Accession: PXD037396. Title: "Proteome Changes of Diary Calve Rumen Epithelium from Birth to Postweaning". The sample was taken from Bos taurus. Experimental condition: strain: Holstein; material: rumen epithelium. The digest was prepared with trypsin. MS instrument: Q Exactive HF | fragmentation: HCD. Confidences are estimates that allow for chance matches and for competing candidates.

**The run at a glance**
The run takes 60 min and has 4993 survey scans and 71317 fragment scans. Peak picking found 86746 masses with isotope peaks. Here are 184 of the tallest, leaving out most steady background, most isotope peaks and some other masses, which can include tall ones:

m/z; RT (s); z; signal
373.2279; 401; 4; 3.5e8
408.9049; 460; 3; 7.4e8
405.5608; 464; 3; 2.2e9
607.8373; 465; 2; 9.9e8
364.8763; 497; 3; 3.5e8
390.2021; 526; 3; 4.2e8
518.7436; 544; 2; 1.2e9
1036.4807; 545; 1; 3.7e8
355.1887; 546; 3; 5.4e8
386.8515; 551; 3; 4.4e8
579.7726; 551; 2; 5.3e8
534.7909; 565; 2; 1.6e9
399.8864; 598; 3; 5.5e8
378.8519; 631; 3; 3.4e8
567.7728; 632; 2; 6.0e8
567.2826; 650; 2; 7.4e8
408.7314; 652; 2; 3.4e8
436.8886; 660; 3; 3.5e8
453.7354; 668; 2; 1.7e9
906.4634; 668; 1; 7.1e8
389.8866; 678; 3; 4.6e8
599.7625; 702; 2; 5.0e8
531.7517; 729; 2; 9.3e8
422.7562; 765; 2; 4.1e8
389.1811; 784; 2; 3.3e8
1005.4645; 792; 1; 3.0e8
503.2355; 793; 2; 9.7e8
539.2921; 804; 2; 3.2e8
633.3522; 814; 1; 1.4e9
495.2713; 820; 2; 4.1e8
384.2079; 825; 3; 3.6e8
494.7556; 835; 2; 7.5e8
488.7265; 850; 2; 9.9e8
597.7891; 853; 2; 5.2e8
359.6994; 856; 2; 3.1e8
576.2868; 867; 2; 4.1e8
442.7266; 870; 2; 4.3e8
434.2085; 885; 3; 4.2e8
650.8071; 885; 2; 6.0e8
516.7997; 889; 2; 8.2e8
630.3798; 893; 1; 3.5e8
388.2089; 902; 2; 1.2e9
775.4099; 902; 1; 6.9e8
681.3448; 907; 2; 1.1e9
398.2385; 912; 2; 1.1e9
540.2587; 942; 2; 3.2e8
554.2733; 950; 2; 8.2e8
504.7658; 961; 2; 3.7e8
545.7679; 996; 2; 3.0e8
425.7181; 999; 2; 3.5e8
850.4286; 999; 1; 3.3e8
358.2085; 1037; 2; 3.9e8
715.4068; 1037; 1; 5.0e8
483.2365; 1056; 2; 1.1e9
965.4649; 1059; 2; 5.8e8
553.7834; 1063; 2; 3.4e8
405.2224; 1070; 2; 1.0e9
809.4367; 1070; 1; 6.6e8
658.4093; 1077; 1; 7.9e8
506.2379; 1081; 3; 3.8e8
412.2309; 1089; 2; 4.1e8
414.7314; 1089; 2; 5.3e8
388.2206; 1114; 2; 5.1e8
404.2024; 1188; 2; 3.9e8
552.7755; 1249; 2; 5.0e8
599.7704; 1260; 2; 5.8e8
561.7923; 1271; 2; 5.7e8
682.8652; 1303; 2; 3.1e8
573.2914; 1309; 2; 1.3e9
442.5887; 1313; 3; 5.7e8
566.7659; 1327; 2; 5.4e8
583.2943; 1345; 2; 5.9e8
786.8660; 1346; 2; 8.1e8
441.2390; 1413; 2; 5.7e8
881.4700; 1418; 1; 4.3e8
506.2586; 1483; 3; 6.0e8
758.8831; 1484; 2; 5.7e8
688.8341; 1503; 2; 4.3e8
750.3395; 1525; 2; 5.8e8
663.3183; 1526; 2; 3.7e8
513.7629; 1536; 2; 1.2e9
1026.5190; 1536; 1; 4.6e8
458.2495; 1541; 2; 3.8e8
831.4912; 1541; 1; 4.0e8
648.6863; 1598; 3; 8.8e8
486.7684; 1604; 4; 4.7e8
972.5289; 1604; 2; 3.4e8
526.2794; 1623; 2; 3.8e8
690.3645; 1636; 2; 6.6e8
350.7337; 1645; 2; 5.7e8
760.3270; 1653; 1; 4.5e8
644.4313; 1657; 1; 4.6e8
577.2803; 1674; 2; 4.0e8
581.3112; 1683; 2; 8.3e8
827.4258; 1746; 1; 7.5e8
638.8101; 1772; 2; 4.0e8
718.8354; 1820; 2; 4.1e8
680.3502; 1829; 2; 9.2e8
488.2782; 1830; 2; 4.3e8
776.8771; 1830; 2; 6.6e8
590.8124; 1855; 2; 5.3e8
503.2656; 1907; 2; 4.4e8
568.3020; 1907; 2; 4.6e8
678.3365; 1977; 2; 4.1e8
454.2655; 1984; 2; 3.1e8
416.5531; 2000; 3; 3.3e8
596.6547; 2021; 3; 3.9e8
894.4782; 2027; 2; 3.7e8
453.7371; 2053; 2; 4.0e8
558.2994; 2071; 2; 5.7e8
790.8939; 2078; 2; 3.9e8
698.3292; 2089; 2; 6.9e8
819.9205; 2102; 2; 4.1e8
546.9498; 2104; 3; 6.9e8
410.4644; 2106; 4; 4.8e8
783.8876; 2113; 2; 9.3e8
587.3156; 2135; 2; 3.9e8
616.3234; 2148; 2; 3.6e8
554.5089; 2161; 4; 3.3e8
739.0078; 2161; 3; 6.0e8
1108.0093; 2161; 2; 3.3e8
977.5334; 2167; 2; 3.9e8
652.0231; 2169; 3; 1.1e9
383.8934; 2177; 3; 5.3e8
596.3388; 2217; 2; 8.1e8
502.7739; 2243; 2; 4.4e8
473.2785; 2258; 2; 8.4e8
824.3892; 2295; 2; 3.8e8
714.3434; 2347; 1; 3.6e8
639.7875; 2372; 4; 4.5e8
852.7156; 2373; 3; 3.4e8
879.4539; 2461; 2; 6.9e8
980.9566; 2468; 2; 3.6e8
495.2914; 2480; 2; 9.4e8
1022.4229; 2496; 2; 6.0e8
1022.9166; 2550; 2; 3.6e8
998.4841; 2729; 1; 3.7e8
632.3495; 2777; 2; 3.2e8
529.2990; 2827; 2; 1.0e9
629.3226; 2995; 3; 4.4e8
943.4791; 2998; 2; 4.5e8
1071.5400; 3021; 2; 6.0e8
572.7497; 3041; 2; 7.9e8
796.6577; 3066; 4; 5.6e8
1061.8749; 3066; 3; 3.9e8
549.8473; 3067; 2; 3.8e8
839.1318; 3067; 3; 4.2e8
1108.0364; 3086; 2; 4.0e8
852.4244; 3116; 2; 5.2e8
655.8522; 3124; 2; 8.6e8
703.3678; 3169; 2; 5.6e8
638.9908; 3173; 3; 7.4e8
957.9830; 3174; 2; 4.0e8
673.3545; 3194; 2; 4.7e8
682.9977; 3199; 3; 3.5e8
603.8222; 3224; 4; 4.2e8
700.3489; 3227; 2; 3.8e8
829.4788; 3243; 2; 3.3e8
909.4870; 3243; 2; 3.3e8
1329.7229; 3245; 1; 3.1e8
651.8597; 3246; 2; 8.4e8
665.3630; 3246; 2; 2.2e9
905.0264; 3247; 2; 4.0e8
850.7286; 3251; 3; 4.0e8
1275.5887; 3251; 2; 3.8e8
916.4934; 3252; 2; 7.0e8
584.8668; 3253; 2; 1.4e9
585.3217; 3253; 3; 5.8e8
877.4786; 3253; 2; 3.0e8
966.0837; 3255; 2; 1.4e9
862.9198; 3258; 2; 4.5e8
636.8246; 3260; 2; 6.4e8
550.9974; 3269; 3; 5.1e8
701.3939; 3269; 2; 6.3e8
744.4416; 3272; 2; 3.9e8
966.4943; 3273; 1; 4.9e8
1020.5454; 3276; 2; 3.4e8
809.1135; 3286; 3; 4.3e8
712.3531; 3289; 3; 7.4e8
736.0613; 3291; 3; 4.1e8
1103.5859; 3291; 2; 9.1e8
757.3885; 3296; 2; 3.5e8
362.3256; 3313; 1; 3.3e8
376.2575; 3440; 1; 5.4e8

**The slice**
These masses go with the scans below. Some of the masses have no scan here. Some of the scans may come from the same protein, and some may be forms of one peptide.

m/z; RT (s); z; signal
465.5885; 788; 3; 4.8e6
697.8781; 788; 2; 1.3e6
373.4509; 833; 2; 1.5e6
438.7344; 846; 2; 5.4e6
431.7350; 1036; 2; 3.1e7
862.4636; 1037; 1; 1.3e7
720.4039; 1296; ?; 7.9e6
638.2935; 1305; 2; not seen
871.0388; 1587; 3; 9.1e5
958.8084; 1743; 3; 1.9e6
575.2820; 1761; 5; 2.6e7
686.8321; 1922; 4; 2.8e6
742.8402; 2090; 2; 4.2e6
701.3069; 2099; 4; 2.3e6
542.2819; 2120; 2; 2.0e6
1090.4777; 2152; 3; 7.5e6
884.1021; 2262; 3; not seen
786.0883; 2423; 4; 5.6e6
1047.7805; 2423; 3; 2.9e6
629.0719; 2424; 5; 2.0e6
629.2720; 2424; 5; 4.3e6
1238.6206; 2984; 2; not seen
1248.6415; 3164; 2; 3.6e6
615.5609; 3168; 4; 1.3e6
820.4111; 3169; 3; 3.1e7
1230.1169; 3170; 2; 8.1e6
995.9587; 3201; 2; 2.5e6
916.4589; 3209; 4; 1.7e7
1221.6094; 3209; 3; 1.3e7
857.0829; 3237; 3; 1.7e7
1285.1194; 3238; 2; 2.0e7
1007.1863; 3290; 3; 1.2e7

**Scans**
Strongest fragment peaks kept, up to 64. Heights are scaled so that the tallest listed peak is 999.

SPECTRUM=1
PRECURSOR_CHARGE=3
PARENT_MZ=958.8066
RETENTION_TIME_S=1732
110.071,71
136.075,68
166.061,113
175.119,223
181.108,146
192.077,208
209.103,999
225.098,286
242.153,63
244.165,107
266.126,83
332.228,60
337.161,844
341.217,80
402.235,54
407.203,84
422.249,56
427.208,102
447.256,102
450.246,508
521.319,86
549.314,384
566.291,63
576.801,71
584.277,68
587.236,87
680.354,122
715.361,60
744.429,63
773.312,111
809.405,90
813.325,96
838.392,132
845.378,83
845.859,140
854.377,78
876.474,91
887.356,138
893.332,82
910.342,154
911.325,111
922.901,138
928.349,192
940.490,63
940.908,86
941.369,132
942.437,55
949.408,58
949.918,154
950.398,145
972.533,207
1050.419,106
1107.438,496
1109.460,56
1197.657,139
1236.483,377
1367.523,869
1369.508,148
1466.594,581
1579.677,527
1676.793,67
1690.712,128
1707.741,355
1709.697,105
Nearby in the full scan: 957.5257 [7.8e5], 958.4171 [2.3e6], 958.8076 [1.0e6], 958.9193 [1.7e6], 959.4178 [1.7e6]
Likeliest peptide: SHIDIIHGHAAFTC(cam)DPQPTVEVN(deam)GKK picked at isotope +2
Probability: 50%
Protein: Glutathione reductase (GSR, E1BKZ1), if the peptide is right
Marked peaks: 332.228 (y3 +GKK); 447.256 (y4 +N(deam)); 972.533 (y9); 1197.657 (y11 +PQ); 225.098 (b2 +SH); 566.291 (b5 +IDI); 576.801 (b11 2+); 838.392 (b15 2+); 942.437 (b17-NH3 2+); 110.071 (imm H)

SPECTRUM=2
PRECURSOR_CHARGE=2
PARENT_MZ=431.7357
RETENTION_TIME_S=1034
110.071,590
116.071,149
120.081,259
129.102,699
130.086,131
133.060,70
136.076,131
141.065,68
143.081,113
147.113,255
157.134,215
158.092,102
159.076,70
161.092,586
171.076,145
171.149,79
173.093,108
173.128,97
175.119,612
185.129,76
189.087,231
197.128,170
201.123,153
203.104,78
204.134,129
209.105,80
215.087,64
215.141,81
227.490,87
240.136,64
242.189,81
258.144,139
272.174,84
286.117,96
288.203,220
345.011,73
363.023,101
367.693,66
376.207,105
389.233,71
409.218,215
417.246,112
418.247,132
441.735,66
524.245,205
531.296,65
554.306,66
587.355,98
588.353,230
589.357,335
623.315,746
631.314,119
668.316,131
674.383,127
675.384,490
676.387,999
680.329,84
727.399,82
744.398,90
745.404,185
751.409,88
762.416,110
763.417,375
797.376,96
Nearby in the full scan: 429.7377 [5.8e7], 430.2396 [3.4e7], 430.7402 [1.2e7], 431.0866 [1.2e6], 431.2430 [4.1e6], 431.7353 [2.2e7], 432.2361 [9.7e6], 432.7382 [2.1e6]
Likeliest peptide: TSSGLELR
Probability: 99%
Protein: Glutathione reductase (GSR, E1BKZ1)
Marked peaks: 175.119 (y1 +R); 288.203 (y2 +L); 417.246 (y3 +E); 587.355 (y5 +GL); 674.383 (y6 +S); 189.087 (b2 +TS); 158.092 (y1-NH3); 171.076 (b2-H2O); 161.092 (a2)

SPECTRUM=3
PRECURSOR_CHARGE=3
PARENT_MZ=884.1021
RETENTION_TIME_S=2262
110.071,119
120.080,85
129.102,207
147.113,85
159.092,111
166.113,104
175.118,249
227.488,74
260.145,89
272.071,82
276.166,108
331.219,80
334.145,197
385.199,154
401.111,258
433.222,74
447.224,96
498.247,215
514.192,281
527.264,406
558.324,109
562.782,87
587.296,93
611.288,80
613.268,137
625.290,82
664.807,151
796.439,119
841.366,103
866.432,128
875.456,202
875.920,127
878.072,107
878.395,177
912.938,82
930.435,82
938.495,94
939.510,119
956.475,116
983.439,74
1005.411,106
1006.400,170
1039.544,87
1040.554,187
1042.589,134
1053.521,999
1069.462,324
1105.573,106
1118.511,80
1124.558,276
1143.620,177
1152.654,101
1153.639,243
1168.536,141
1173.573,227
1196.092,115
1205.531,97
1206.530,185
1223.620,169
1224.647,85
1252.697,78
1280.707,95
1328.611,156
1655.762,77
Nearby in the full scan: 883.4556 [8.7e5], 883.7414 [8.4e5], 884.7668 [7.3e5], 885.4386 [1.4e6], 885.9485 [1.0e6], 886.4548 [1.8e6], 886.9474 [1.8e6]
Likeliest peptide: MKPPAAC(cam)TGDALDVVAPC(cam)SAVNHLR
Probability: 90%
Protein: Thimet oligopeptidase (THOP1, Q1JPJ8)
Marked peaks: 175.118 (y1 +R); 796.439 (y7); 956.475 (y8 +C(cam)); 1053.521 (y9 +P); 527.264 (y9 2+); 1124.558 (y10 +A); 562.782 (y10 2+); 1223.620 (y11 +V); 1196.092 (y23 2+); 260.145 (b2 +MK); 1328.611 (b13); 664.807 (b13 2+); 110.071 (imm H)

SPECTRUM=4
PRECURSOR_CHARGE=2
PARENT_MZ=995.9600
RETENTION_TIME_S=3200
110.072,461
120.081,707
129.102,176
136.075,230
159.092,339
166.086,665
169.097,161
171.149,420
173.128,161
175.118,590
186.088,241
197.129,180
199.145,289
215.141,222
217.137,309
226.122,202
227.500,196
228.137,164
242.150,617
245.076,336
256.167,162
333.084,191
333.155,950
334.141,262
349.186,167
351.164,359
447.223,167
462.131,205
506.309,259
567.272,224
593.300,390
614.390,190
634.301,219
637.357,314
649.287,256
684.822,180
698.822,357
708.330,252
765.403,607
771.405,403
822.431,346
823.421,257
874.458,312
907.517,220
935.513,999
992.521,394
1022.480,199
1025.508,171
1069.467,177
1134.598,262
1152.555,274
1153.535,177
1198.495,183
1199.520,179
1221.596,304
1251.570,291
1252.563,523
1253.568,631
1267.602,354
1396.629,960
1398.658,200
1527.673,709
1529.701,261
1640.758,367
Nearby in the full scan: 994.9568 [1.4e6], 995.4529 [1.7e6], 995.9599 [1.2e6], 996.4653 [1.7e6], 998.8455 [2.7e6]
Likeliest peptide: VVGIHMQGIGC(cam)DEMLQGF
Probability: 99%
Protein: Glutathione reductase (GSR, E1BKZ1)
Marked peaks: 166.086 (y1 +F); 351.164 (y3 +QG); 199.145 (b2 +VV); 256.167 (b3 +G); 506.309 (b5 +IH); 637.357 (b6 +M); 765.403 (b7 +Q); 822.431 (b8 +G); 935.513 (b9 +I); 992.521 (b10 +G); 1152.555 (b11 +C(cam)); 1267.602 (b12 +D); 634.301 (b12 2+); 1396.629 (b13 +E); 698.822 (b13 2+); 1527.673 (b14 +M); 1640.758 (b15 +L); 333.155 (y3-H2O); 334.141 (y3-NH3); 447.223 (y4-NH3); 171.149 (a2); 907.517 (a9); 186.088 (internal QG); 228.137 (internal GIG); 242.150 (internal LQ); 245.076 (internal DE); 333.084 (internal GC(cam)D); 462.131 (internal GC(cam)DE); 110.072 (imm H); 120.081 (imm F)

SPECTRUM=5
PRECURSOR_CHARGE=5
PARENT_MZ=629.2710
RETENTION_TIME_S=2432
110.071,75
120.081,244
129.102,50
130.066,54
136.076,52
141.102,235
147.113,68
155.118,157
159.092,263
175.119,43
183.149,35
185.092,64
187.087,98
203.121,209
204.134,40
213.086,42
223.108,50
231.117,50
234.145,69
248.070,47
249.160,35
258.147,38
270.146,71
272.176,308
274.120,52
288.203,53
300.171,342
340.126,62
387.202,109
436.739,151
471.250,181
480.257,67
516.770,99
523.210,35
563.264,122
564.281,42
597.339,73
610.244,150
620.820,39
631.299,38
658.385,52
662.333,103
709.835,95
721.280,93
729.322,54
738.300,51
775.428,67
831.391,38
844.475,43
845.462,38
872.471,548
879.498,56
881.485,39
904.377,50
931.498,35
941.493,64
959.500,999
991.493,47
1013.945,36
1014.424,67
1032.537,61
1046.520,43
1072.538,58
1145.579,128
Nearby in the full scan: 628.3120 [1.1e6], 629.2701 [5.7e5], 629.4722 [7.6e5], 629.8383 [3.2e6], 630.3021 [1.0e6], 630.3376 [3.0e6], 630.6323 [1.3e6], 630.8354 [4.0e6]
Likeliest peptide: VMWNTAVHSEFMHDHVDYGFQSC(cam)ESK picked at isotope +1
Probability: 50%
Other possibilities: VMWN(deam)TAVHSEFMHDHVDYGFQSC(cam)ESK (5%)
The 1 Da shift has two readings: isotope or deamidation.
Protein: Glutathione reductase (GSR, E1BKZ1), if the peptide is right
Marked peaks (best match): 147.113 (y1 +K); 234.145 (y2 +S); 523.210 (y4 +C(cam)E); 610.244 (y5 +S); 738.300 (y6 +Q); 231.117 (b2 +VM); 129.102 (y1-H2O); 721.280 (y6-NH3); 203.121 (a2); 110.071 (imm H); 120.081 (imm F); 136.076 (imm Y); 159.092 (imm W)

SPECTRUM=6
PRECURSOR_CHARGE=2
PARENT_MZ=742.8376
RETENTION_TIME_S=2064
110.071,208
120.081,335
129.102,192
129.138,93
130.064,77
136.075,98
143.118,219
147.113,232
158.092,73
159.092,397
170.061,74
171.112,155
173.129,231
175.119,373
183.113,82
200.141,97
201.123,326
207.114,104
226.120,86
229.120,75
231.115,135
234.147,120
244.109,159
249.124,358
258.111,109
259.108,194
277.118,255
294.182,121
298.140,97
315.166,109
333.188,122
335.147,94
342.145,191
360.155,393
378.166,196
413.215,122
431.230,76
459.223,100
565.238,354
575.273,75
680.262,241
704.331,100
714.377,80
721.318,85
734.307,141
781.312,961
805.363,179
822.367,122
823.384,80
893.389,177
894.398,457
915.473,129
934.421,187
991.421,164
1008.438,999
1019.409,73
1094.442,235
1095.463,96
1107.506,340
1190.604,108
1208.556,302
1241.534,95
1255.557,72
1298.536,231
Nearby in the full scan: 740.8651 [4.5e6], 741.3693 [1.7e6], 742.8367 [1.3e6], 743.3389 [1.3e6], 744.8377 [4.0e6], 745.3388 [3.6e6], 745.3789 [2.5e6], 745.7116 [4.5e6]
Likeliest peptide: EFTVNITDTC(cam)ER
Probability: 99%
Protein: DnaJ homolog subfamily A member 3, mitochondrial (DNAJA3, A0AAA9U0R9)
Marked peaks: 175.119 (y1 +R); 565.238 (y4 +TC(cam)E); 680.262 (y5 +D); 781.312 (y6 +T); 894.398 (y7 +I); 1008.438 (y8 +N); 1107.506 (y9 +V); 1208.556 (y10 +T); 277.118 (b2 +EF); 378.166 (b3 +T); 158.092 (y1-NH3); 991.421 (y8-NH3); 259.108 (b2-H2O); 360.155 (b3-H2O); 459.223 (b4-H2O); 249.124 (a2); 173.129 (internal TV-CO); 183.113 (internal TV-H2O); 201.123 (internal TV); 315.166 (internal TVN); 120.081 (imm F)

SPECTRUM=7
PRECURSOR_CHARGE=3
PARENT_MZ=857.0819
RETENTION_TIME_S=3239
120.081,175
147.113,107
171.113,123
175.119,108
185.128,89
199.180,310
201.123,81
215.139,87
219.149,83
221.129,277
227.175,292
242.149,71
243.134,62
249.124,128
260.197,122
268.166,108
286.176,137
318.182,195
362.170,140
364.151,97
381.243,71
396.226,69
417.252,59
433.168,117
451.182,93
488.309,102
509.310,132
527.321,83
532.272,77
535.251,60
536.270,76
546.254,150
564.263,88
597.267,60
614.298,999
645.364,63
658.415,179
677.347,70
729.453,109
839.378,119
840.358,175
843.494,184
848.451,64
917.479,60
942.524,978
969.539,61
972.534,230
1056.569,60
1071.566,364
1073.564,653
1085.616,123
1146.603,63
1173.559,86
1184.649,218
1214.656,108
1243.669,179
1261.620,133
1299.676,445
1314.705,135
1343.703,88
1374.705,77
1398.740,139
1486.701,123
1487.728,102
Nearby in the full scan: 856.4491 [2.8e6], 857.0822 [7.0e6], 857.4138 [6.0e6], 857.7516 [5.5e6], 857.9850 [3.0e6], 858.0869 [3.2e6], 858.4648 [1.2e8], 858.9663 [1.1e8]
Likeliest peptide: TFDSIISSNC(cam)TEELENAGIEVLK
Probability: 99%
Protein: Glutathione reductase (GSR, E1BKZ1)
Marked peaks: 147.113 (y1 +K); 260.197 (y2 +L); 488.309 (y4 +EV); 658.415 (y6 +GI); 729.453 (y7 +A); 843.494 (y8 +N); 972.534 (y9 +E); 1085.616 (y10 +L); 1214.656 (y11 +E); 1343.703 (y12 +E); 249.124 (b2 +TF); 364.151 (b3 +D); 451.182 (b4 +S); 564.263 (b5 +I); 677.347 (b6 +I); 433.168 (b4-H2O); 546.254 (b5-H2O); 221.129 (a2); 536.270 (a5); 242.149 (internal AGI); 120.081 (imm F)
Likely co-fragmented peptide: AITIAGIPQSIIEC(cam)VK (2+), giving 185.128 (b2); 286.176 (b3); 527.321 (b6); 535.251 (y4); 848.451 (y7); 1073.564 (y9); 1243.669 (y11); 1314.705 (y12)

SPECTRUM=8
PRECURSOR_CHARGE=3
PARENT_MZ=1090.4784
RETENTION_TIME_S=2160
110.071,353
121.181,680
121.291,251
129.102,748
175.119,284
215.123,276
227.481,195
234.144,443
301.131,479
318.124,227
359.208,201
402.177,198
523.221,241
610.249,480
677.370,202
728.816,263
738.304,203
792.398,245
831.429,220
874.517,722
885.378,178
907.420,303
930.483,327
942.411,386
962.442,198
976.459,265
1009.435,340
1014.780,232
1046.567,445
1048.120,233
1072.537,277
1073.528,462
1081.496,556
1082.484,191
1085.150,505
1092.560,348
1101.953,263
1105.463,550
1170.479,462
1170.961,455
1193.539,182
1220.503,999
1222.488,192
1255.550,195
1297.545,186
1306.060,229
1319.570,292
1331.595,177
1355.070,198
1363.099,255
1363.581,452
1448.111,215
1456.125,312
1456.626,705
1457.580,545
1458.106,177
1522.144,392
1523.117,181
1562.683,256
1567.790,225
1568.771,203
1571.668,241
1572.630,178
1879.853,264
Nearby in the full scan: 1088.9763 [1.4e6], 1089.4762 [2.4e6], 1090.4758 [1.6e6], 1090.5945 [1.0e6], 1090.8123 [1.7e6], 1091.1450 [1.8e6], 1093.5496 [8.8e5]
Likeliest peptide: KVMWNTAVHSEFMHDHVDYGFQSC(cam)ESK
Probability: 99%
Protein: Glutathione reductase (GSR, E1BKZ1)
Marked peaks: 234.144 (y2 +SK); 523.221 (y4 +C(cam)E); 610.249 (y5 +S); 738.304 (y6 +Q); 885.378 (y7 +F); 942.411 (y8 +G); 1105.463 (y9 +Y); 1220.503 (y10 +D); 1319.570 (y11 +V); 1456.626 (y12 +H); 728.816 (y12 2+); 1571.668 (y13 +D); 1101.953 (y18 2+); 1170.479 (y19 2+ +H); 1255.550 (y21 2+ +AV); 1306.060 (y22 2+ +T); 1363.099 (y23 2+ +N); 1456.125 (y24 2+ +W); 359.208 (b3 +KVM); 831.429 (b7); 930.483 (b8 +V); 907.420 (b15 2+); 129.102 (y1-H2O); 1297.545 (y22-NH3 2+); 1562.683 (y26-NH3 2+); 301.131 (internal WN); 402.177 (internal WNT); 110.071 (imm H)

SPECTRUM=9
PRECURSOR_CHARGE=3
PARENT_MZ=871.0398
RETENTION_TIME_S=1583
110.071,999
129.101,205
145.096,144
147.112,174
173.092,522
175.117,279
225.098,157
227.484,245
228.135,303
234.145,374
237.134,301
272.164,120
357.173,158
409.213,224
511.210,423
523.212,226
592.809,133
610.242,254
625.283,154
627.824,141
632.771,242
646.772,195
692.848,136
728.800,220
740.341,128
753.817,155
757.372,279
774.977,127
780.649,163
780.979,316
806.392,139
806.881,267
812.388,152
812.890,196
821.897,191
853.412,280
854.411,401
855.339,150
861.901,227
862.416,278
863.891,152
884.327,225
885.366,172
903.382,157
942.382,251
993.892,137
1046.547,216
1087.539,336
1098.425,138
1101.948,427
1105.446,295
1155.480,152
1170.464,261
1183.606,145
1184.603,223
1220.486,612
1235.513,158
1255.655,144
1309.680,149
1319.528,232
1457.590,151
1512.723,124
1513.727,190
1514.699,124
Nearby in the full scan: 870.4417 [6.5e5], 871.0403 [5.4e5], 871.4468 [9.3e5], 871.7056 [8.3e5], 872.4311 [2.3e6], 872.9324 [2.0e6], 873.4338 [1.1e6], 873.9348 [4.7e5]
Relative to scan 8, this peptide measures about 658.32 Da lighter. Shared peaks include scan 8's y4, y5, y7, y9, y10, y12 2+, y18 2+ and y19 2+. Moved by the same mass: scan 8's b8 to 272.164 (b3 here).
Likeliest peptide: TAVHSEFMHDHVDYGFQSC(cam)ESK
Probability: 99%
Protein: Glutathione reductase (GSR, E1BKZ1)
Marked peaks: 147.112 (y1 +K); 234.145 (y2 +S); 523.212 (y4 +C(cam)E); 610.242 (y5 +S); 885.366 (y7 +FQ); 942.382 (y8 +G); 1105.446 (y9 +Y); 1220.486 (y10 +D); 1319.528 (y11 +V); 728.800 (y12 2+ +H); 993.892 (y16 2+); 1101.948 (y18 2+ +SE); 1170.464 (y19 2+ +H); 780.649 (y19 3+); 173.092 (b2 +TA); 272.164 (b3 +V); 409.213 (b4 +H); 625.283 (b6 +SE); 903.382 (b8 +FM); 1155.480 (b10 +HD); 646.772 (b11 2+ +H); 753.817 (b13 2+ +VD); 129.101 (y1-H2O); 145.096 (a2); 225.098 (internal HS); 237.134 (internal VH); 110.071 (imm H); 780.979 (y19 3+ isotope)

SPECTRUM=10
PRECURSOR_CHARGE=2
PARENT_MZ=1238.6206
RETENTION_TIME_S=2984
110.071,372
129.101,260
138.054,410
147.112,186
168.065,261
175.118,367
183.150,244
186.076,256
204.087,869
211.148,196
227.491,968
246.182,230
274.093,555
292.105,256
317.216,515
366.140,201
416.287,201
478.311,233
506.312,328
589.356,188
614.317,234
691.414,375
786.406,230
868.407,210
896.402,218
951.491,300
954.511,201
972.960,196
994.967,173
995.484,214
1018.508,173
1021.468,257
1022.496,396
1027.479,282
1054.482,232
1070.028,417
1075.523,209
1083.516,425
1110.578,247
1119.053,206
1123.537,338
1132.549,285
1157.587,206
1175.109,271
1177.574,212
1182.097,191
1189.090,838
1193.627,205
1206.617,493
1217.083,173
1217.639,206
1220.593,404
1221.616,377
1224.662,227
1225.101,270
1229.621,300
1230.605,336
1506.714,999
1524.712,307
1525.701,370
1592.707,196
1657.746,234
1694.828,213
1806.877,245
Likeliest peptide: VVGIHM(ox)QGIGC(cam)DEMLQ(deam)GFAVAVK
Probability: 50%
Other possibilities: VVGIHM(ox)Q(deam)GIGC(cam)DEMLQGFAVAVK (20%); VVGIHM(ox)QGIGC(cam)DEMLQGFAVAVK picked at isotope +1 (15%)
The 1 Da shift has two readings: isotope or deamidation.
Protein: Glutathione reductase (GSR, E1BKZ1)
Marked peaks (best match): 147.112 (y1 +K); 246.182 (y2 +V); 317.216 (y3 +A); 416.287 (y4 +V); 691.414 (y7 +GFA); 1193.627 (y11); 1525.701 (y14 +GC(cam)D); 1054.482 (y19 2+); 1189.090 (y22 2+ +VGI); 506.312 (b5); 951.491 (b9); 129.101 (y1-H2O); 478.311 (a5); 1229.621 (prec-H2O 2+); 110.071 (imm H)

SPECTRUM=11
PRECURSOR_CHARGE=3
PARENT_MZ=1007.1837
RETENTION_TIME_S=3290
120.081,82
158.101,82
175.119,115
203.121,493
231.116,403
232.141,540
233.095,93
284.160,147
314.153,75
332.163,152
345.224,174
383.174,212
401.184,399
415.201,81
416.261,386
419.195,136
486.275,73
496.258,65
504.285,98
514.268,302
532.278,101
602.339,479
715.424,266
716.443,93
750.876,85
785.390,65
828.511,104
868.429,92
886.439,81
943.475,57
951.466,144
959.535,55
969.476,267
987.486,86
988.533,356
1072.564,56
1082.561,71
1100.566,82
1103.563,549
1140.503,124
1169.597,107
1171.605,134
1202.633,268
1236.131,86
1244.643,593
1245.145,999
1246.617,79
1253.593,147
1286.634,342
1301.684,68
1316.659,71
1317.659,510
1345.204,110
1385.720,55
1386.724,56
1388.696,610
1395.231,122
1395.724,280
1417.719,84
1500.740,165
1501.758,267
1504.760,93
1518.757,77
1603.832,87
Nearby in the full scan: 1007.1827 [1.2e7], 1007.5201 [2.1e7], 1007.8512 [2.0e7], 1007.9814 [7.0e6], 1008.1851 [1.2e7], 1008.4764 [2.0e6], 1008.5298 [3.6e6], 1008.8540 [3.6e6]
Likeliest peptide: MVTSIPGREPTFTTIADVDC(cam)LLWAIGR
Probability: 99%
Protein: Glutathione reductase (GSR, E1BKZ1)
Marked peaks: 175.119 (y1 +R); 232.141 (y2 +G); 345.224 (y3 +I); 416.261 (y4 +A); 602.339 (y5 +W); 715.424 (y6 +L); 828.511 (y7 +L); 988.533 (y8 +C(cam)); 1103.563 (y9 +D); 1202.633 (y10 +V); 1317.659 (y11 +D); 1388.696 (y12 +A); 1244.643 (y22 2+); 231.116 (b2 +MV); 332.163 (b3 +T); 419.195 (b4 +S); 532.278 (b5 +I); 1169.597 (b11); 1316.659 (b12 +F); 1417.719 (b13 +T); 1518.757 (b14 +T); 1236.131 (y22-NH3 2+); 314.153 (b3-H2O); 401.184 (b4-H2O); 514.268 (b5-H2O); 1500.740 (b14-H2O); 750.876 (b14-H2O 2+); 203.121 (a2); 504.285 (a5); 120.081 (imm F); 1245.145 (y22 2+ isotope)

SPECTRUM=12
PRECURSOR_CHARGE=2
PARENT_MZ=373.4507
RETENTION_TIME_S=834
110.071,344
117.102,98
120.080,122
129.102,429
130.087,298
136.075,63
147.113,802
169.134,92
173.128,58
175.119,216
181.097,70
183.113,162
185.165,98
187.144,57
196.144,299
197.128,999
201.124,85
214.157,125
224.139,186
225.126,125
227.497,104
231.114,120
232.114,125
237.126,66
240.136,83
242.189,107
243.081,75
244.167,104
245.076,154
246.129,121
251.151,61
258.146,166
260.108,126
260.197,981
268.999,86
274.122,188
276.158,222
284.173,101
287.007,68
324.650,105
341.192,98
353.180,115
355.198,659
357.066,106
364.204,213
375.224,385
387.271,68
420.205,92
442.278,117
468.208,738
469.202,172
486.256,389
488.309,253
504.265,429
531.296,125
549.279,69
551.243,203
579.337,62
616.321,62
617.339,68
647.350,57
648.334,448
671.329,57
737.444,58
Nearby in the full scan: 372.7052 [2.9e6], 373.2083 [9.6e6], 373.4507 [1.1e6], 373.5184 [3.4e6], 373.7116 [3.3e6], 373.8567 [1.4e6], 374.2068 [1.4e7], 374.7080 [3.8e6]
Likeliest peptide: no peptide assigned

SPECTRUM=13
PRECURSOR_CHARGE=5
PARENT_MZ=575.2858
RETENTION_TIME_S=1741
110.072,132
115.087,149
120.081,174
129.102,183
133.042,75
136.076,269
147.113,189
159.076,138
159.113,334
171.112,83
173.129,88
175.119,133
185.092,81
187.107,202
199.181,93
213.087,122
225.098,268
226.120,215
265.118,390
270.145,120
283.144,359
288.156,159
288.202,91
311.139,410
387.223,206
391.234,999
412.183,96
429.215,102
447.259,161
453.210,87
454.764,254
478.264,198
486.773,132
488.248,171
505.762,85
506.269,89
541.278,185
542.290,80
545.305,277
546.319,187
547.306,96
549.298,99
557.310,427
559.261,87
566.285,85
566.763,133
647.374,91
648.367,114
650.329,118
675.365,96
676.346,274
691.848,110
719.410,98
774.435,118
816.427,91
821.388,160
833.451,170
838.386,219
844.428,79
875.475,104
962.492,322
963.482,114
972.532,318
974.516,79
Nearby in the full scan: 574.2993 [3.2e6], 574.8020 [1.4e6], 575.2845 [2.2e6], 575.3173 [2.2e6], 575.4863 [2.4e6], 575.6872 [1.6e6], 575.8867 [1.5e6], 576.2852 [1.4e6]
Likeliest peptide: SHIDIIHGHAAFTC(cam)DPQPTVEVN(deam)GKK
Probability: 85%
Protein: Glutathione reductase (GSR, E1BKZ1)
Marked peaks: 147.113 (y1 +K); 447.259 (y4 +N(deam)GK); 546.319 (y5 +V); 675.365 (y6 +E); 774.435 (y7 +V); 875.475 (y8 +T); 972.532 (y9 +P); 486.773 (y9 2+); 225.098 (b2 +SH); 453.210 (b4 +ID); 566.285 (b5 +I); 816.427 (b7 +IH); 505.762 (b9 2+ +GH); 541.278 (b10 2+ +A); 650.329 (b12 2+ +AF); 838.386 (b15 2+ +TC(cam)D); 559.261 (b15 3+); 129.102 (y1-H2O); 478.264 (y9-NH3 2+); 542.290 (y10-NH3 2+); 691.848 (b13-H2O 2+); 110.072 (imm H); 120.081 (imm F); 133.042 (imm C(cam))

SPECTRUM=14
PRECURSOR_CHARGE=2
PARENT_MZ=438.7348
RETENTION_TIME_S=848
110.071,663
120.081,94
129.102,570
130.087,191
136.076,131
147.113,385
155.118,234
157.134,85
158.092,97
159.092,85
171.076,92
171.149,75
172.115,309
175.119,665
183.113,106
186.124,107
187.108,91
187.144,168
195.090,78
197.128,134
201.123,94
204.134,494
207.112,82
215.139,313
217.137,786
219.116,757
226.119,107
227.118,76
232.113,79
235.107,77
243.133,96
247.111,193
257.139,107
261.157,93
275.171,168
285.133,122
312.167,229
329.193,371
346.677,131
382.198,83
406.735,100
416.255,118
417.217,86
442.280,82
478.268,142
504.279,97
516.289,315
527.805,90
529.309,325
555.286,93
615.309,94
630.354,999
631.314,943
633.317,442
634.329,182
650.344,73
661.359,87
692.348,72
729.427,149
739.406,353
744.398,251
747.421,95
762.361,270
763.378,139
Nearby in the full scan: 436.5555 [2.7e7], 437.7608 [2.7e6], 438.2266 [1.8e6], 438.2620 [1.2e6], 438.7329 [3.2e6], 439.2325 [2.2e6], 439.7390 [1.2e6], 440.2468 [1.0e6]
Likeliest peptide: M(ox)VTSIPGR
Probability: 99%
Protein: Glutathione reductase (GSR, E1BKZ1)
Marked peaks: 175.119 (y1 +R); 329.193 (y3 +PG); 442.280 (y4 +I); 529.309 (y5 +S); 630.354 (y6 +T); 729.427 (y7 +V); 247.111 (b2 +M(ox)V); 158.092 (y1-NH3); 312.167 (y3-NH3); 183.113 (b2-CH4SO); 219.116 (a2); 406.735 (prec-CH4SO 2+)

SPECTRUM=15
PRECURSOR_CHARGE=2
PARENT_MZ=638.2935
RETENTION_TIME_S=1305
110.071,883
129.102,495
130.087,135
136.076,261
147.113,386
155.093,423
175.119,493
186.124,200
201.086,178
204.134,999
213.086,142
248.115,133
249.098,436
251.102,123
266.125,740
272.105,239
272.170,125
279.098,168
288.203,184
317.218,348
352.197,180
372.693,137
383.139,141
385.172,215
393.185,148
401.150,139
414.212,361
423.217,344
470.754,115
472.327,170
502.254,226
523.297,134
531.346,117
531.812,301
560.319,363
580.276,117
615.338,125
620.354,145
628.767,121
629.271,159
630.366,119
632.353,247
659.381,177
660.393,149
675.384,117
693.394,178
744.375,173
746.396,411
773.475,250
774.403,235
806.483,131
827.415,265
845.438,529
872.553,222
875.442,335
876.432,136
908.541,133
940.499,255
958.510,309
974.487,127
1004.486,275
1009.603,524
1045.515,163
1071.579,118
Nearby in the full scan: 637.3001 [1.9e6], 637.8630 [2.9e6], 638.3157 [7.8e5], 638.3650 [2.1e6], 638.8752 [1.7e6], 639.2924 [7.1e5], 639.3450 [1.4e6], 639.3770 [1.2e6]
Likeliest peptide: C(pyrocam)KEENC(cam)AILR
Probability: 75%
Protein: Thimet oligopeptidase (THOP1, Q1JPJ8), if the peptide is right
Marked peaks: 175.119 (y1 +R); 288.203 (y2 +L); 472.327 (y4 +AI); 632.353 (y5 +C(cam)); 746.396 (y6 +N); 875.442 (y7 +E); 1004.486 (y8 +E); 272.105 (b2 +C(pyrocam)K); 401.150 (b3 +E); 615.338 (y5-NH3); 383.139 (b3-H2O)

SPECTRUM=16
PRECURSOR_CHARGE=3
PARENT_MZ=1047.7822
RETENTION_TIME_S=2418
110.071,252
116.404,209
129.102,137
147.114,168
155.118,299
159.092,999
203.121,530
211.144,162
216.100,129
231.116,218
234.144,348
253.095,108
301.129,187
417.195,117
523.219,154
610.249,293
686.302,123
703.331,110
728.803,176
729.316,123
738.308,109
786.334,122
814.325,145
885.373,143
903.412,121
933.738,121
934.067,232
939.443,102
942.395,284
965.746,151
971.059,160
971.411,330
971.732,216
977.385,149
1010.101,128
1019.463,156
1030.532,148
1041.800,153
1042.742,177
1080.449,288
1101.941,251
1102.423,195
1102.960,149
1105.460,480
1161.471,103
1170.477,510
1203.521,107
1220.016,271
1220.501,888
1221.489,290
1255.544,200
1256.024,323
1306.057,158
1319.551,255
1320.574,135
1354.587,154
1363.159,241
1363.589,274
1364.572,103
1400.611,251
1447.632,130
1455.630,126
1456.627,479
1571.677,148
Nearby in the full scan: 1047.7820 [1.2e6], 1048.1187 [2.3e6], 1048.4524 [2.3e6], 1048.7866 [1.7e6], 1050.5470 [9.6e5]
Compared with scan 8, this peptide measures about 128.09 Da lighter. Shared peaks include scan 8's y10, y11, y12, y12 2+, y18 2+, y19 2+, y21 2+ and y22 2+. Shifted by that mass: scan 8's b3 to 231.116 (b2 here), b7 to 703.331 (b6 here).
Likeliest peptide: VMWNTAVHSEFMHDHVDYGFQSC(cam)ESK
Probability: 99%
Protein: Glutathione reductase (GSR, E1BKZ1)
Marked peaks: 147.114 (y1 +K); 234.144 (y2 +S); 523.219 (y4 +C(cam)E); 610.249 (y5 +S); 738.308 (y6 +Q); 885.373 (y7 +F); 942.395 (y8 +G); 1105.460 (y9 +Y); 1220.501 (y10 +D); 1319.551 (y11 +V); 1456.627 (y12 +H); 728.803 (y12 2+); 786.334 (y13 2+ +D); 1101.941 (y18 2+); 1170.477 (y19 2+ +H); 1220.016 (y20 2+ +V); 1255.544 (y21 2+ +A); 1306.057 (y22 2+ +T); 231.116 (b2 +VM); 417.195 (b3 +W); 703.331 (b6 +NTA); 939.443 (b8 +VH); 129.102 (y1-H2O); 1161.471 (y19-H2O 2+); 1354.587 (y23-NH3 2+); 686.302 (b6-NH3); 203.121 (a2); 216.100 (internal NT); 253.095 (internal HD); 301.129 (internal WN); 110.071 (imm H); 159.092 (imm W)

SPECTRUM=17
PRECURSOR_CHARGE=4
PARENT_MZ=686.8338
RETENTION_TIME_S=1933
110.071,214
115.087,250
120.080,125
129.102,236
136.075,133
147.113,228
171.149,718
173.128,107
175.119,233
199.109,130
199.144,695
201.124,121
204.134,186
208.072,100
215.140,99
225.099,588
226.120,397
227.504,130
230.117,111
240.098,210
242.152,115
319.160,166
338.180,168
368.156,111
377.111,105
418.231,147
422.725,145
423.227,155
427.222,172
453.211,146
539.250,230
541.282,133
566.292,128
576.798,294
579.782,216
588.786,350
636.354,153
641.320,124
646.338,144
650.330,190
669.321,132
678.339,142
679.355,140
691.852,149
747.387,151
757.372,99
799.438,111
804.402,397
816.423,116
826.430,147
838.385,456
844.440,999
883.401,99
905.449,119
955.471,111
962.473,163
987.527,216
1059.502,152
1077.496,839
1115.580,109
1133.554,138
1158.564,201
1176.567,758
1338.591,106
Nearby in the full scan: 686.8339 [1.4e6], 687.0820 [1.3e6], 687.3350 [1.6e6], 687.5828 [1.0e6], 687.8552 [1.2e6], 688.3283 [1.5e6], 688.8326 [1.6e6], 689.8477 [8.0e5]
Relative to scan 13, this peptide measures about 128.09 Da lighter. Shared peaks include scan 13's b2, b4, b5, b7, b10 2+, b12 2+, b15 2+ and y1. Shifted by that mass, divided by the ion's charge: scan 13's y5 to 418.231 (y4 here), y7 to 646.338 (y6 here), y8 to 747.387 (y7 here), y9 to 844.440 (y8 here), y9 2+ to 422.725 (y8 2+ here).
Likeliest peptide: SHIDIIHGHAAFTC(cam)DPQPTVEVN(deam)GK
Probability: 99%
Protein: Glutathione reductase (GSR, E1BKZ1)
Marked peaks: 147.113 (y1 +K); 204.134 (y2 +G); 319.160 (y3 +N(deam)); 418.231 (y4 +V); 646.338 (y6 +VE); 747.387 (y7 +T); 844.440 (y8 +P); 422.725 (y8 2+); 225.099 (b2 +SH); 338.180 (b3 +I); 453.211 (b4 +D); 566.292 (b5 +I); 816.423 (b7 +IH); 541.282 (b10 2+ +GHA); 576.798 (b11 2+ +A); 650.330 (b12 2+ +F); 838.385 (b15 2+ +TC(cam)D); 129.102 (y1-H2O); 826.430 (y8-H2O); 955.471 (y9-NH3); 641.320 (b12-H2O 2+); 691.852 (b13-H2O 2+); 377.111 (internal TC(cam)D); 427.222 (internal PTVE); 110.071 (imm H); 120.080 (imm F); 423.227 (y8 2+ isotope)

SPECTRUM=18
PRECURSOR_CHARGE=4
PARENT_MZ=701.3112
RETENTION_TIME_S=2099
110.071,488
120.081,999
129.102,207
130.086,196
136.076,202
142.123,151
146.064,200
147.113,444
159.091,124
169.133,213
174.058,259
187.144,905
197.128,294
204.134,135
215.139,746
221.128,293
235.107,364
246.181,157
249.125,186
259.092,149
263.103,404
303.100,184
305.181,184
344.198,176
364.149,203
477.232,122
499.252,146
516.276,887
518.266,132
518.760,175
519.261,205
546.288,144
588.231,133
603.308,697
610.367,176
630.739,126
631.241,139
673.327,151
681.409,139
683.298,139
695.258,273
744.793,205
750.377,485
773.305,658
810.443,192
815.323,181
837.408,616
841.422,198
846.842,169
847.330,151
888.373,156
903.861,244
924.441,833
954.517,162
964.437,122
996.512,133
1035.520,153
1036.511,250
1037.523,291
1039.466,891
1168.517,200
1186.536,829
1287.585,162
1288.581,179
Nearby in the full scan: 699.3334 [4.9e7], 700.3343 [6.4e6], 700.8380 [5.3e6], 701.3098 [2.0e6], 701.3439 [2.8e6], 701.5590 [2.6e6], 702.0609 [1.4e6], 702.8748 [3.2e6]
Likeliest peptide: (ac)-MEEYHRPC(cam)DEVGFNADEAHNIVK
Probability: 99%
Protein: Dynein light chain Tctex-type 3 (DYNLT3, A0AAA9THA9)
Marked peaks: 147.113 (y1 +K); 246.181 (y2 +V); 610.367 (y5 +HNI); 681.409 (y6 +A); 810.443 (y7 +E); 996.512 (y9 +AD); 174.058 (b1 +(ac)-M); 303.100 (b2 +E); 888.373 (b6); 630.739 (b9 2+ +PC(cam)D); 695.258 (b10 2+ +E); 744.793 (b11 2+ +V); 773.305 (b12 2+ +G); 846.842 (b13 2+ +F); 903.861 (b14 2+ +N); 815.323 (b20 3+); 129.102 (y1-H2O); 130.086 (y1-NH3); 146.064 (a1); 110.071 (imm H); 120.081 (imm F); 136.076 (imm Y); 631.241 (b9 2+ isotope)
Likely co-fragmented peptide: LTFDSSFSPNTGK (2+), giving 204.134 (y2); 215.139 (b2); 305.181 (y3); 477.232 (b4); 516.276 (y5); 603.308 (y6); 750.377 (y7); 837.408 (y8); 924.441 (y9); 1039.466 (y10); 1186.536 (y11); 1287.585 (y12)

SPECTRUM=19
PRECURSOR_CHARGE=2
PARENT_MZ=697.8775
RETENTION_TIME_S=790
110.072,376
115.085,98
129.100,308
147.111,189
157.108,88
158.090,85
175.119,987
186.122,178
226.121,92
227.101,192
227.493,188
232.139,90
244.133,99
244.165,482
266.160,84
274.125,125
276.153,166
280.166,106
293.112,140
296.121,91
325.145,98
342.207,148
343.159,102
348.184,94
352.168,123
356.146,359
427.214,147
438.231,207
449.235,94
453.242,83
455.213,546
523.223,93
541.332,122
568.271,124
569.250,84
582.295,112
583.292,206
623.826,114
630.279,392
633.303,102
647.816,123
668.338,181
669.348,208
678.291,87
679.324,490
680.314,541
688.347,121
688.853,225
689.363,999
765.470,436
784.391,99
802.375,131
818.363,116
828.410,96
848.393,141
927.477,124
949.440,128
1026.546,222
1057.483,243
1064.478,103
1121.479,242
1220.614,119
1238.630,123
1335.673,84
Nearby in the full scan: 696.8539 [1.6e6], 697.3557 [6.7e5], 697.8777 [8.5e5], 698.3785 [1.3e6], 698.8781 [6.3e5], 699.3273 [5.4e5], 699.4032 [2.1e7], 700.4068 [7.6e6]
Likeliest peptide: RASAEDVVVVHGR
Probability: 99%
Protein: Acetyl-CoA acyltransferase 1 (ACAA1, Q3ZC41)
Marked peaks: 175.119 (y1 +R); 232.139 (y2 +G); 765.470 (y7); 1238.630 (y12); 630.279 (b6); 828.410 (b8 +VV); 927.477 (b9 +V); 1026.546 (b10 +V); 582.295 (b11 2+ +H); 1220.614 (b12 +G); 157.108 (y1-H2O); 158.090 (y1-NH3); 352.168 (y3-NH3); 688.853 (prec-H2O 2+); 689.363 (prec-NH3 2+); 110.072 (imm H)

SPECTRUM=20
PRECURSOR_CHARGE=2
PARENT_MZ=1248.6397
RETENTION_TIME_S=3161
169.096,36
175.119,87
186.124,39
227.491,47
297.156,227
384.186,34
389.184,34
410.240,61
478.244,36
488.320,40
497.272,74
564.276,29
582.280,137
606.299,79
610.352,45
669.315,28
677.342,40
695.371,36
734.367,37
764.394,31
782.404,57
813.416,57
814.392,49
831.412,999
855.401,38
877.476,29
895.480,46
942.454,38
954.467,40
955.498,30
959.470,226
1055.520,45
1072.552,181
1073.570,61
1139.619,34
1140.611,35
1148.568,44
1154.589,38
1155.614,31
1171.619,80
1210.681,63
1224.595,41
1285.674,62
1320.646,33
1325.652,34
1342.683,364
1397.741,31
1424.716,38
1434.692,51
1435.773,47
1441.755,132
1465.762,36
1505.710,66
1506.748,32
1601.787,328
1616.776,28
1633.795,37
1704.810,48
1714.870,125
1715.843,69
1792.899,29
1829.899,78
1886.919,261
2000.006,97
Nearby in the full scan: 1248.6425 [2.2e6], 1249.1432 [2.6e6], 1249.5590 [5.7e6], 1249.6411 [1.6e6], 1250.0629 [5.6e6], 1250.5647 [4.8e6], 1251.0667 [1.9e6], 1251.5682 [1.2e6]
Likeliest peptide: LSPAQLGDIC(cam)VGNVLQPGAGATMAR
Probability: 99%
Protein: Acetyl-CoA acyltransferase 1 (ACAA1, Q3ZC41)
Marked peaks: 175.119 (y1 +R); 478.244 (y4 +TMA); 606.299 (y6 +GA); 677.342 (y7 +A); 734.367 (y8 +G); 831.412 (y9 +P); 959.470 (y10 +Q); 1072.552 (y11 +L); 1171.619 (y12 +V); 1285.674 (y13 +N); 1342.683 (y14 +G); 1441.755 (y15 +V); 1601.787 (y16 +C(cam)); 1714.870 (y17 +I); 1829.899 (y18 +D); 1886.919 (y19 +G); 2000.006 (y20 +L); 1148.568 (y23 2+ +PAQ); 497.272 (b5); 610.352 (b6 +L); 782.404 (b8 +GD); 895.480 (b9 +I); 1055.520 (b10 +C(cam)); 1154.589 (b11 +V); 1325.652 (b13 +GN); 1424.716 (b14 +V); 814.392 (y9-NH3); 942.454 (y10-NH3); 764.394 (b8-H2O); 877.476 (b9-H2O); 169.096 (internal PA); 297.156 (internal PAQ); 384.186 (internal SPAQ); 410.240 (internal PAQL)
Likely co-fragmented peptide: ELDEC(cam)FAQANDQMEITDSLIR (2+), giving 488.320 (y4); 1320.646 (y11); 1434.692 (y12); 1704.810 (y15)

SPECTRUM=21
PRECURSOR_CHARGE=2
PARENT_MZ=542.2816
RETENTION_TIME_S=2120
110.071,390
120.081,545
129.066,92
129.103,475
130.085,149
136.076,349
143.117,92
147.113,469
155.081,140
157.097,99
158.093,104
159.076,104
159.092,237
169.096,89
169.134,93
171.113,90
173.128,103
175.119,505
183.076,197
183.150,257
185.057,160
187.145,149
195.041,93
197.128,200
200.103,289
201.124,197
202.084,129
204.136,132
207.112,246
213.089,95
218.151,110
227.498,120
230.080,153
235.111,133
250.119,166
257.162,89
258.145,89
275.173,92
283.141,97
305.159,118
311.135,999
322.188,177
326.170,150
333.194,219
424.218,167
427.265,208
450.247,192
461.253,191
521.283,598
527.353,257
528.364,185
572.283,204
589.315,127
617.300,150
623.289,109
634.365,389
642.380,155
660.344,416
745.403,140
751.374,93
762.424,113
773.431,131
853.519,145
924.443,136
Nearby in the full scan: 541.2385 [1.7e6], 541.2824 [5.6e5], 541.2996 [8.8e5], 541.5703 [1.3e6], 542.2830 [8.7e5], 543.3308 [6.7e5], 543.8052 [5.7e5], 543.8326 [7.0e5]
Likeliest peptide: (pyro)-QAQLAQWQK
Probability: 99%
Protein: Cytochrome c oxidase assembly factor 3 homolog, mitochondrial (COA3, Q3T0E3)
Marked peaks: 147.113 (y1 +K); 275.173 (y2 +Q); 461.253 (y3 +W); 589.315 (y4 +Q); 660.344 (y5 +A); 773.431 (y6 +L); 183.076 (b2 +(pyro)-QA); 311.135 (b3 +Q); 424.218 (b4 +L); 129.103 (y1-H2O); 130.085 (y1-NH3); 257.162 (y2-H2O); 258.145 (y2-NH3); 572.283 (y4-NH3); 155.081 (a2); 283.141 (a3); 159.092 (imm W)

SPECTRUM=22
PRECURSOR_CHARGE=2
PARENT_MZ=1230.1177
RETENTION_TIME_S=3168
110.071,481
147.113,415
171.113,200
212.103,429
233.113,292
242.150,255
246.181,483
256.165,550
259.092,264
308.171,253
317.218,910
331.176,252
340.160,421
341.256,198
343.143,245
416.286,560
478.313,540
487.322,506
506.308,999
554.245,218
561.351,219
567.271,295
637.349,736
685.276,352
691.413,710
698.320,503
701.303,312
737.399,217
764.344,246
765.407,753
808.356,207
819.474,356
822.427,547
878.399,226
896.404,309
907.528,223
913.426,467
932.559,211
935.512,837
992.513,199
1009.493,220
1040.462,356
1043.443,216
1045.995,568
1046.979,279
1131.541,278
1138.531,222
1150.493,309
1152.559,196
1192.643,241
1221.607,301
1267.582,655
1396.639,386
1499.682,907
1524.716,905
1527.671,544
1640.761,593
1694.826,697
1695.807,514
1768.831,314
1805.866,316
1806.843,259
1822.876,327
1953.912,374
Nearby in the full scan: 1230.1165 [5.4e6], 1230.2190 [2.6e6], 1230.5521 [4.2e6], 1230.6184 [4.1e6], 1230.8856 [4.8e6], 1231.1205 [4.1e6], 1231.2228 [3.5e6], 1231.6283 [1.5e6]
Compared with scan 4, this peptide measures about 468.32 Da heavier. The peaks in common include scan 4's b7, b8, b9, b11, b12, b13, b14 and b15. Moved by the same mass: that scan's y3 to 819.474 (y8 here).
Likeliest peptide: VVGIHMQGIGC(cam)DEMLQGFAVAVK
Probability: 99%
Protein: Glutathione reductase (GSR, E1BKZ1)
Marked peaks: 147.113 (y1 +K); 246.181 (y2 +V); 317.218 (y3 +A); 416.286 (y4 +V); 487.322 (y5 +A); 691.413 (y7 +GF); 819.474 (y8 +Q); 932.559 (y9 +L); 1192.643 (y11 +EM); 1524.716 (y14 +GC(cam)D); 1694.826 (y16 +GI); 1822.876 (y17 +Q); 1953.912 (y18 +M); 1045.995 (y19 2+ +H); 256.165 (b3 +VVG); 506.308 (b5 +IH); 637.349 (b6 +M); 765.407 (b7 +Q); 822.427 (b8 +G); 935.512 (b9 +I); 1152.559 (b11 +GC(cam)); 1267.582 (b12 +D); 1396.639 (b13 +E); 1527.671 (b14 +M); 764.344 (b14 2+); 1640.761 (b15 +L); 1768.831 (b16 +Q); 913.426 (b17 2+ +G); 1805.866 (y17-NH3); 478.313 (a5); 1499.682 (a14); 1221.607 (prec-NH3 2+); 171.113 (internal GI); 242.150 (internal LQ); 308.171 (internal GIH); 110.071 (imm H)

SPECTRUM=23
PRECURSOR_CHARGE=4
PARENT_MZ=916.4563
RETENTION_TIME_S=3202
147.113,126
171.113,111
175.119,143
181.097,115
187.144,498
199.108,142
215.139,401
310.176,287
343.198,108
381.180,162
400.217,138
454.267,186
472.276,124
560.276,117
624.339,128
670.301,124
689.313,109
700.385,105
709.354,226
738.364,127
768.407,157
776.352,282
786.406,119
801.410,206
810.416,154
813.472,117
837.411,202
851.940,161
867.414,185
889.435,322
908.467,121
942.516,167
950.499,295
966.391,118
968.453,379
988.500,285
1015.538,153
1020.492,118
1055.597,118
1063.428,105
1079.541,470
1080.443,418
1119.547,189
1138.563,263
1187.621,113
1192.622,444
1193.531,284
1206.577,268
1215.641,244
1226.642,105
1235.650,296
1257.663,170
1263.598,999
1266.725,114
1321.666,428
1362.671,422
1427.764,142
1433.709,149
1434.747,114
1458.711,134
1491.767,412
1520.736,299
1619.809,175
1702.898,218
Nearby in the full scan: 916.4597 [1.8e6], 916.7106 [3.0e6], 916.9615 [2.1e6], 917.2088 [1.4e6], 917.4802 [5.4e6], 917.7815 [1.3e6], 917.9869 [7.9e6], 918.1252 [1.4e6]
Likeliest peptide: EDSKLDYDNIPTVVFSHPPIGTVGLTEDEAIYK
Probability: 90%
Protein: Glutathione reductase (GSR, E1BKZ1)
Marked peaks: 147.113 (y1 +K); 310.176 (y2 +Y); 738.364 (y6); 867.414 (y7 +E); 968.453 (y8 +T); 1138.563 (y10 +GL); 1702.898 (y16); 851.940 (y16 2+); 1235.650 (y23 2+); 966.391 (b8); 1080.443 (b9 +N); 1193.531 (b10 +I); 1520.736 (b28 2+); 1321.666 (y12-NH3); 1491.767 (y14-NH3); 1226.642 (y23-H2O 2+); 670.301 (b6-H2O); 1063.428 (b9-NH3); 1020.492 (b18-H2O 2+)

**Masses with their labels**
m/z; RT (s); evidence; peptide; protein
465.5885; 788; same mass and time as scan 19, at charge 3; RASAEDVVVVHGR; ACAA1
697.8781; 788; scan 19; RASAEDVVVVHGR; ACAA1
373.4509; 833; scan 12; no label; -
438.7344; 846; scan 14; M(ox)VTSIPGR; GSR
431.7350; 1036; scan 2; TSSGLELR; GSR
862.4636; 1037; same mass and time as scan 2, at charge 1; TSSGLELR; GSR
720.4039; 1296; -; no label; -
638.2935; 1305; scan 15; C(pyrocam)KEENC(cam)AILR (uncertain); THOP1, if the peptide is right
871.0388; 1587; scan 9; TAVHSEFMHDHVDYGFQSC(cam)ESK; GSR
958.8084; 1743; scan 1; SHIDIIHGHAAFTC(cam)DPQPTVEVN(deam)GKK picked at isotope +2 (only a guess); GSR, if the peptide is right
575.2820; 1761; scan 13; SHIDIIHGHAAFTC(cam)DPQPTVEVN(deam)GKK; GSR
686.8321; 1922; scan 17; SHIDIIHGHAAFTC(cam)DPQPTVEVN(deam)GK; GSR
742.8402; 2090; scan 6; EFTVNITDTC(cam)ER; DNAJA3
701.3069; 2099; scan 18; (ac)-MEEYHRPC(cam)DEVGFNADEAHNIVK; DYNLT3
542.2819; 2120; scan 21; (pyro)-QAQLAQWQK; COA3
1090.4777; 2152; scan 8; KVMWNTAVHSEFMHDHVDYGFQSC(cam)ESK; GSR
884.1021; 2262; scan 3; MKPPAAC(cam)TGDALDVVAPC(cam)SAVNHLR; THOP1
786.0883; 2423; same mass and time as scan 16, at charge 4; VMWNTAVHSEFMHDHVDYGFQSC(cam)ESK; GSR
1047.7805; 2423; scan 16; VMWNTAVHSEFMHDHVDYGFQSC(cam)ESK; GSR
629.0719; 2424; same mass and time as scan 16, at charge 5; VMWNTAVHSEFMHDHVDYGFQSC(cam)ESK; GSR
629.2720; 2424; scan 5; VMWNTAVHSEFMHDHVDYGFQSC(cam)ESK picked at isotope +1 (uncertain); GSR, if the peptide is right
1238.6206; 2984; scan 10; VVGIHM(ox)QGIGC(cam)DEMLQ(deam)GFAVAVK (uncertain); GSR
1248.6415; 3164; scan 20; LSPAQLGDIC(cam)VGNVLQPGAGATMAR; ACAA1
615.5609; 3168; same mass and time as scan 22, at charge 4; VVGIHMQGIGC(cam)DEMLQGFAVAVK; GSR
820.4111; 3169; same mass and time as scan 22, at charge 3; VVGIHMQGIGC(cam)DEMLQGFAVAVK; GSR
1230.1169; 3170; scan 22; VVGIHMQGIGC(cam)DEMLQGFAVAVK; GSR
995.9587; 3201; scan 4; VVGIHMQGIGC(cam)DEMLQGF; GSR
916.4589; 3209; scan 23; EDSKLDYDNIPTVVFSHPPIGTVGLTEDEAIYK; GSR
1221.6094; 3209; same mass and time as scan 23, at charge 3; EDSKLDYDNIPTVVFSHPPIGTVGLTEDEAIYK; GSR
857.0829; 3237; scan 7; TFDSIISSNC(cam)TEELENAGIEVLK; GSR
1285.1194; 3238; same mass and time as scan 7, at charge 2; TFDSIISSNC(cam)TEELENAGIEVLK; GSR
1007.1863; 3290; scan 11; MVTSIPGREPTFTTIADVDC(cam)LLWAIGR; GSR

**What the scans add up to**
- Scans 2, 4, 7, 8, 9, 10, 11, 13, 14, 16, 17, 22 and 23: 12 peptides of Glutathione reductase (GSR, E1BKZ1). These scans cover residues 108-134, 162-187, 266-288, 298-332, 399-431 and 471-493 of its 519 residues. Scans 1 and 5 may belong here too.
- Scans 19 and 20: 2 peptides of Acetyl-CoA acyltransferase 1 (ACAA1, Q3ZC41). These scans cover residues 32-44 and 78-102 of its 424 residues.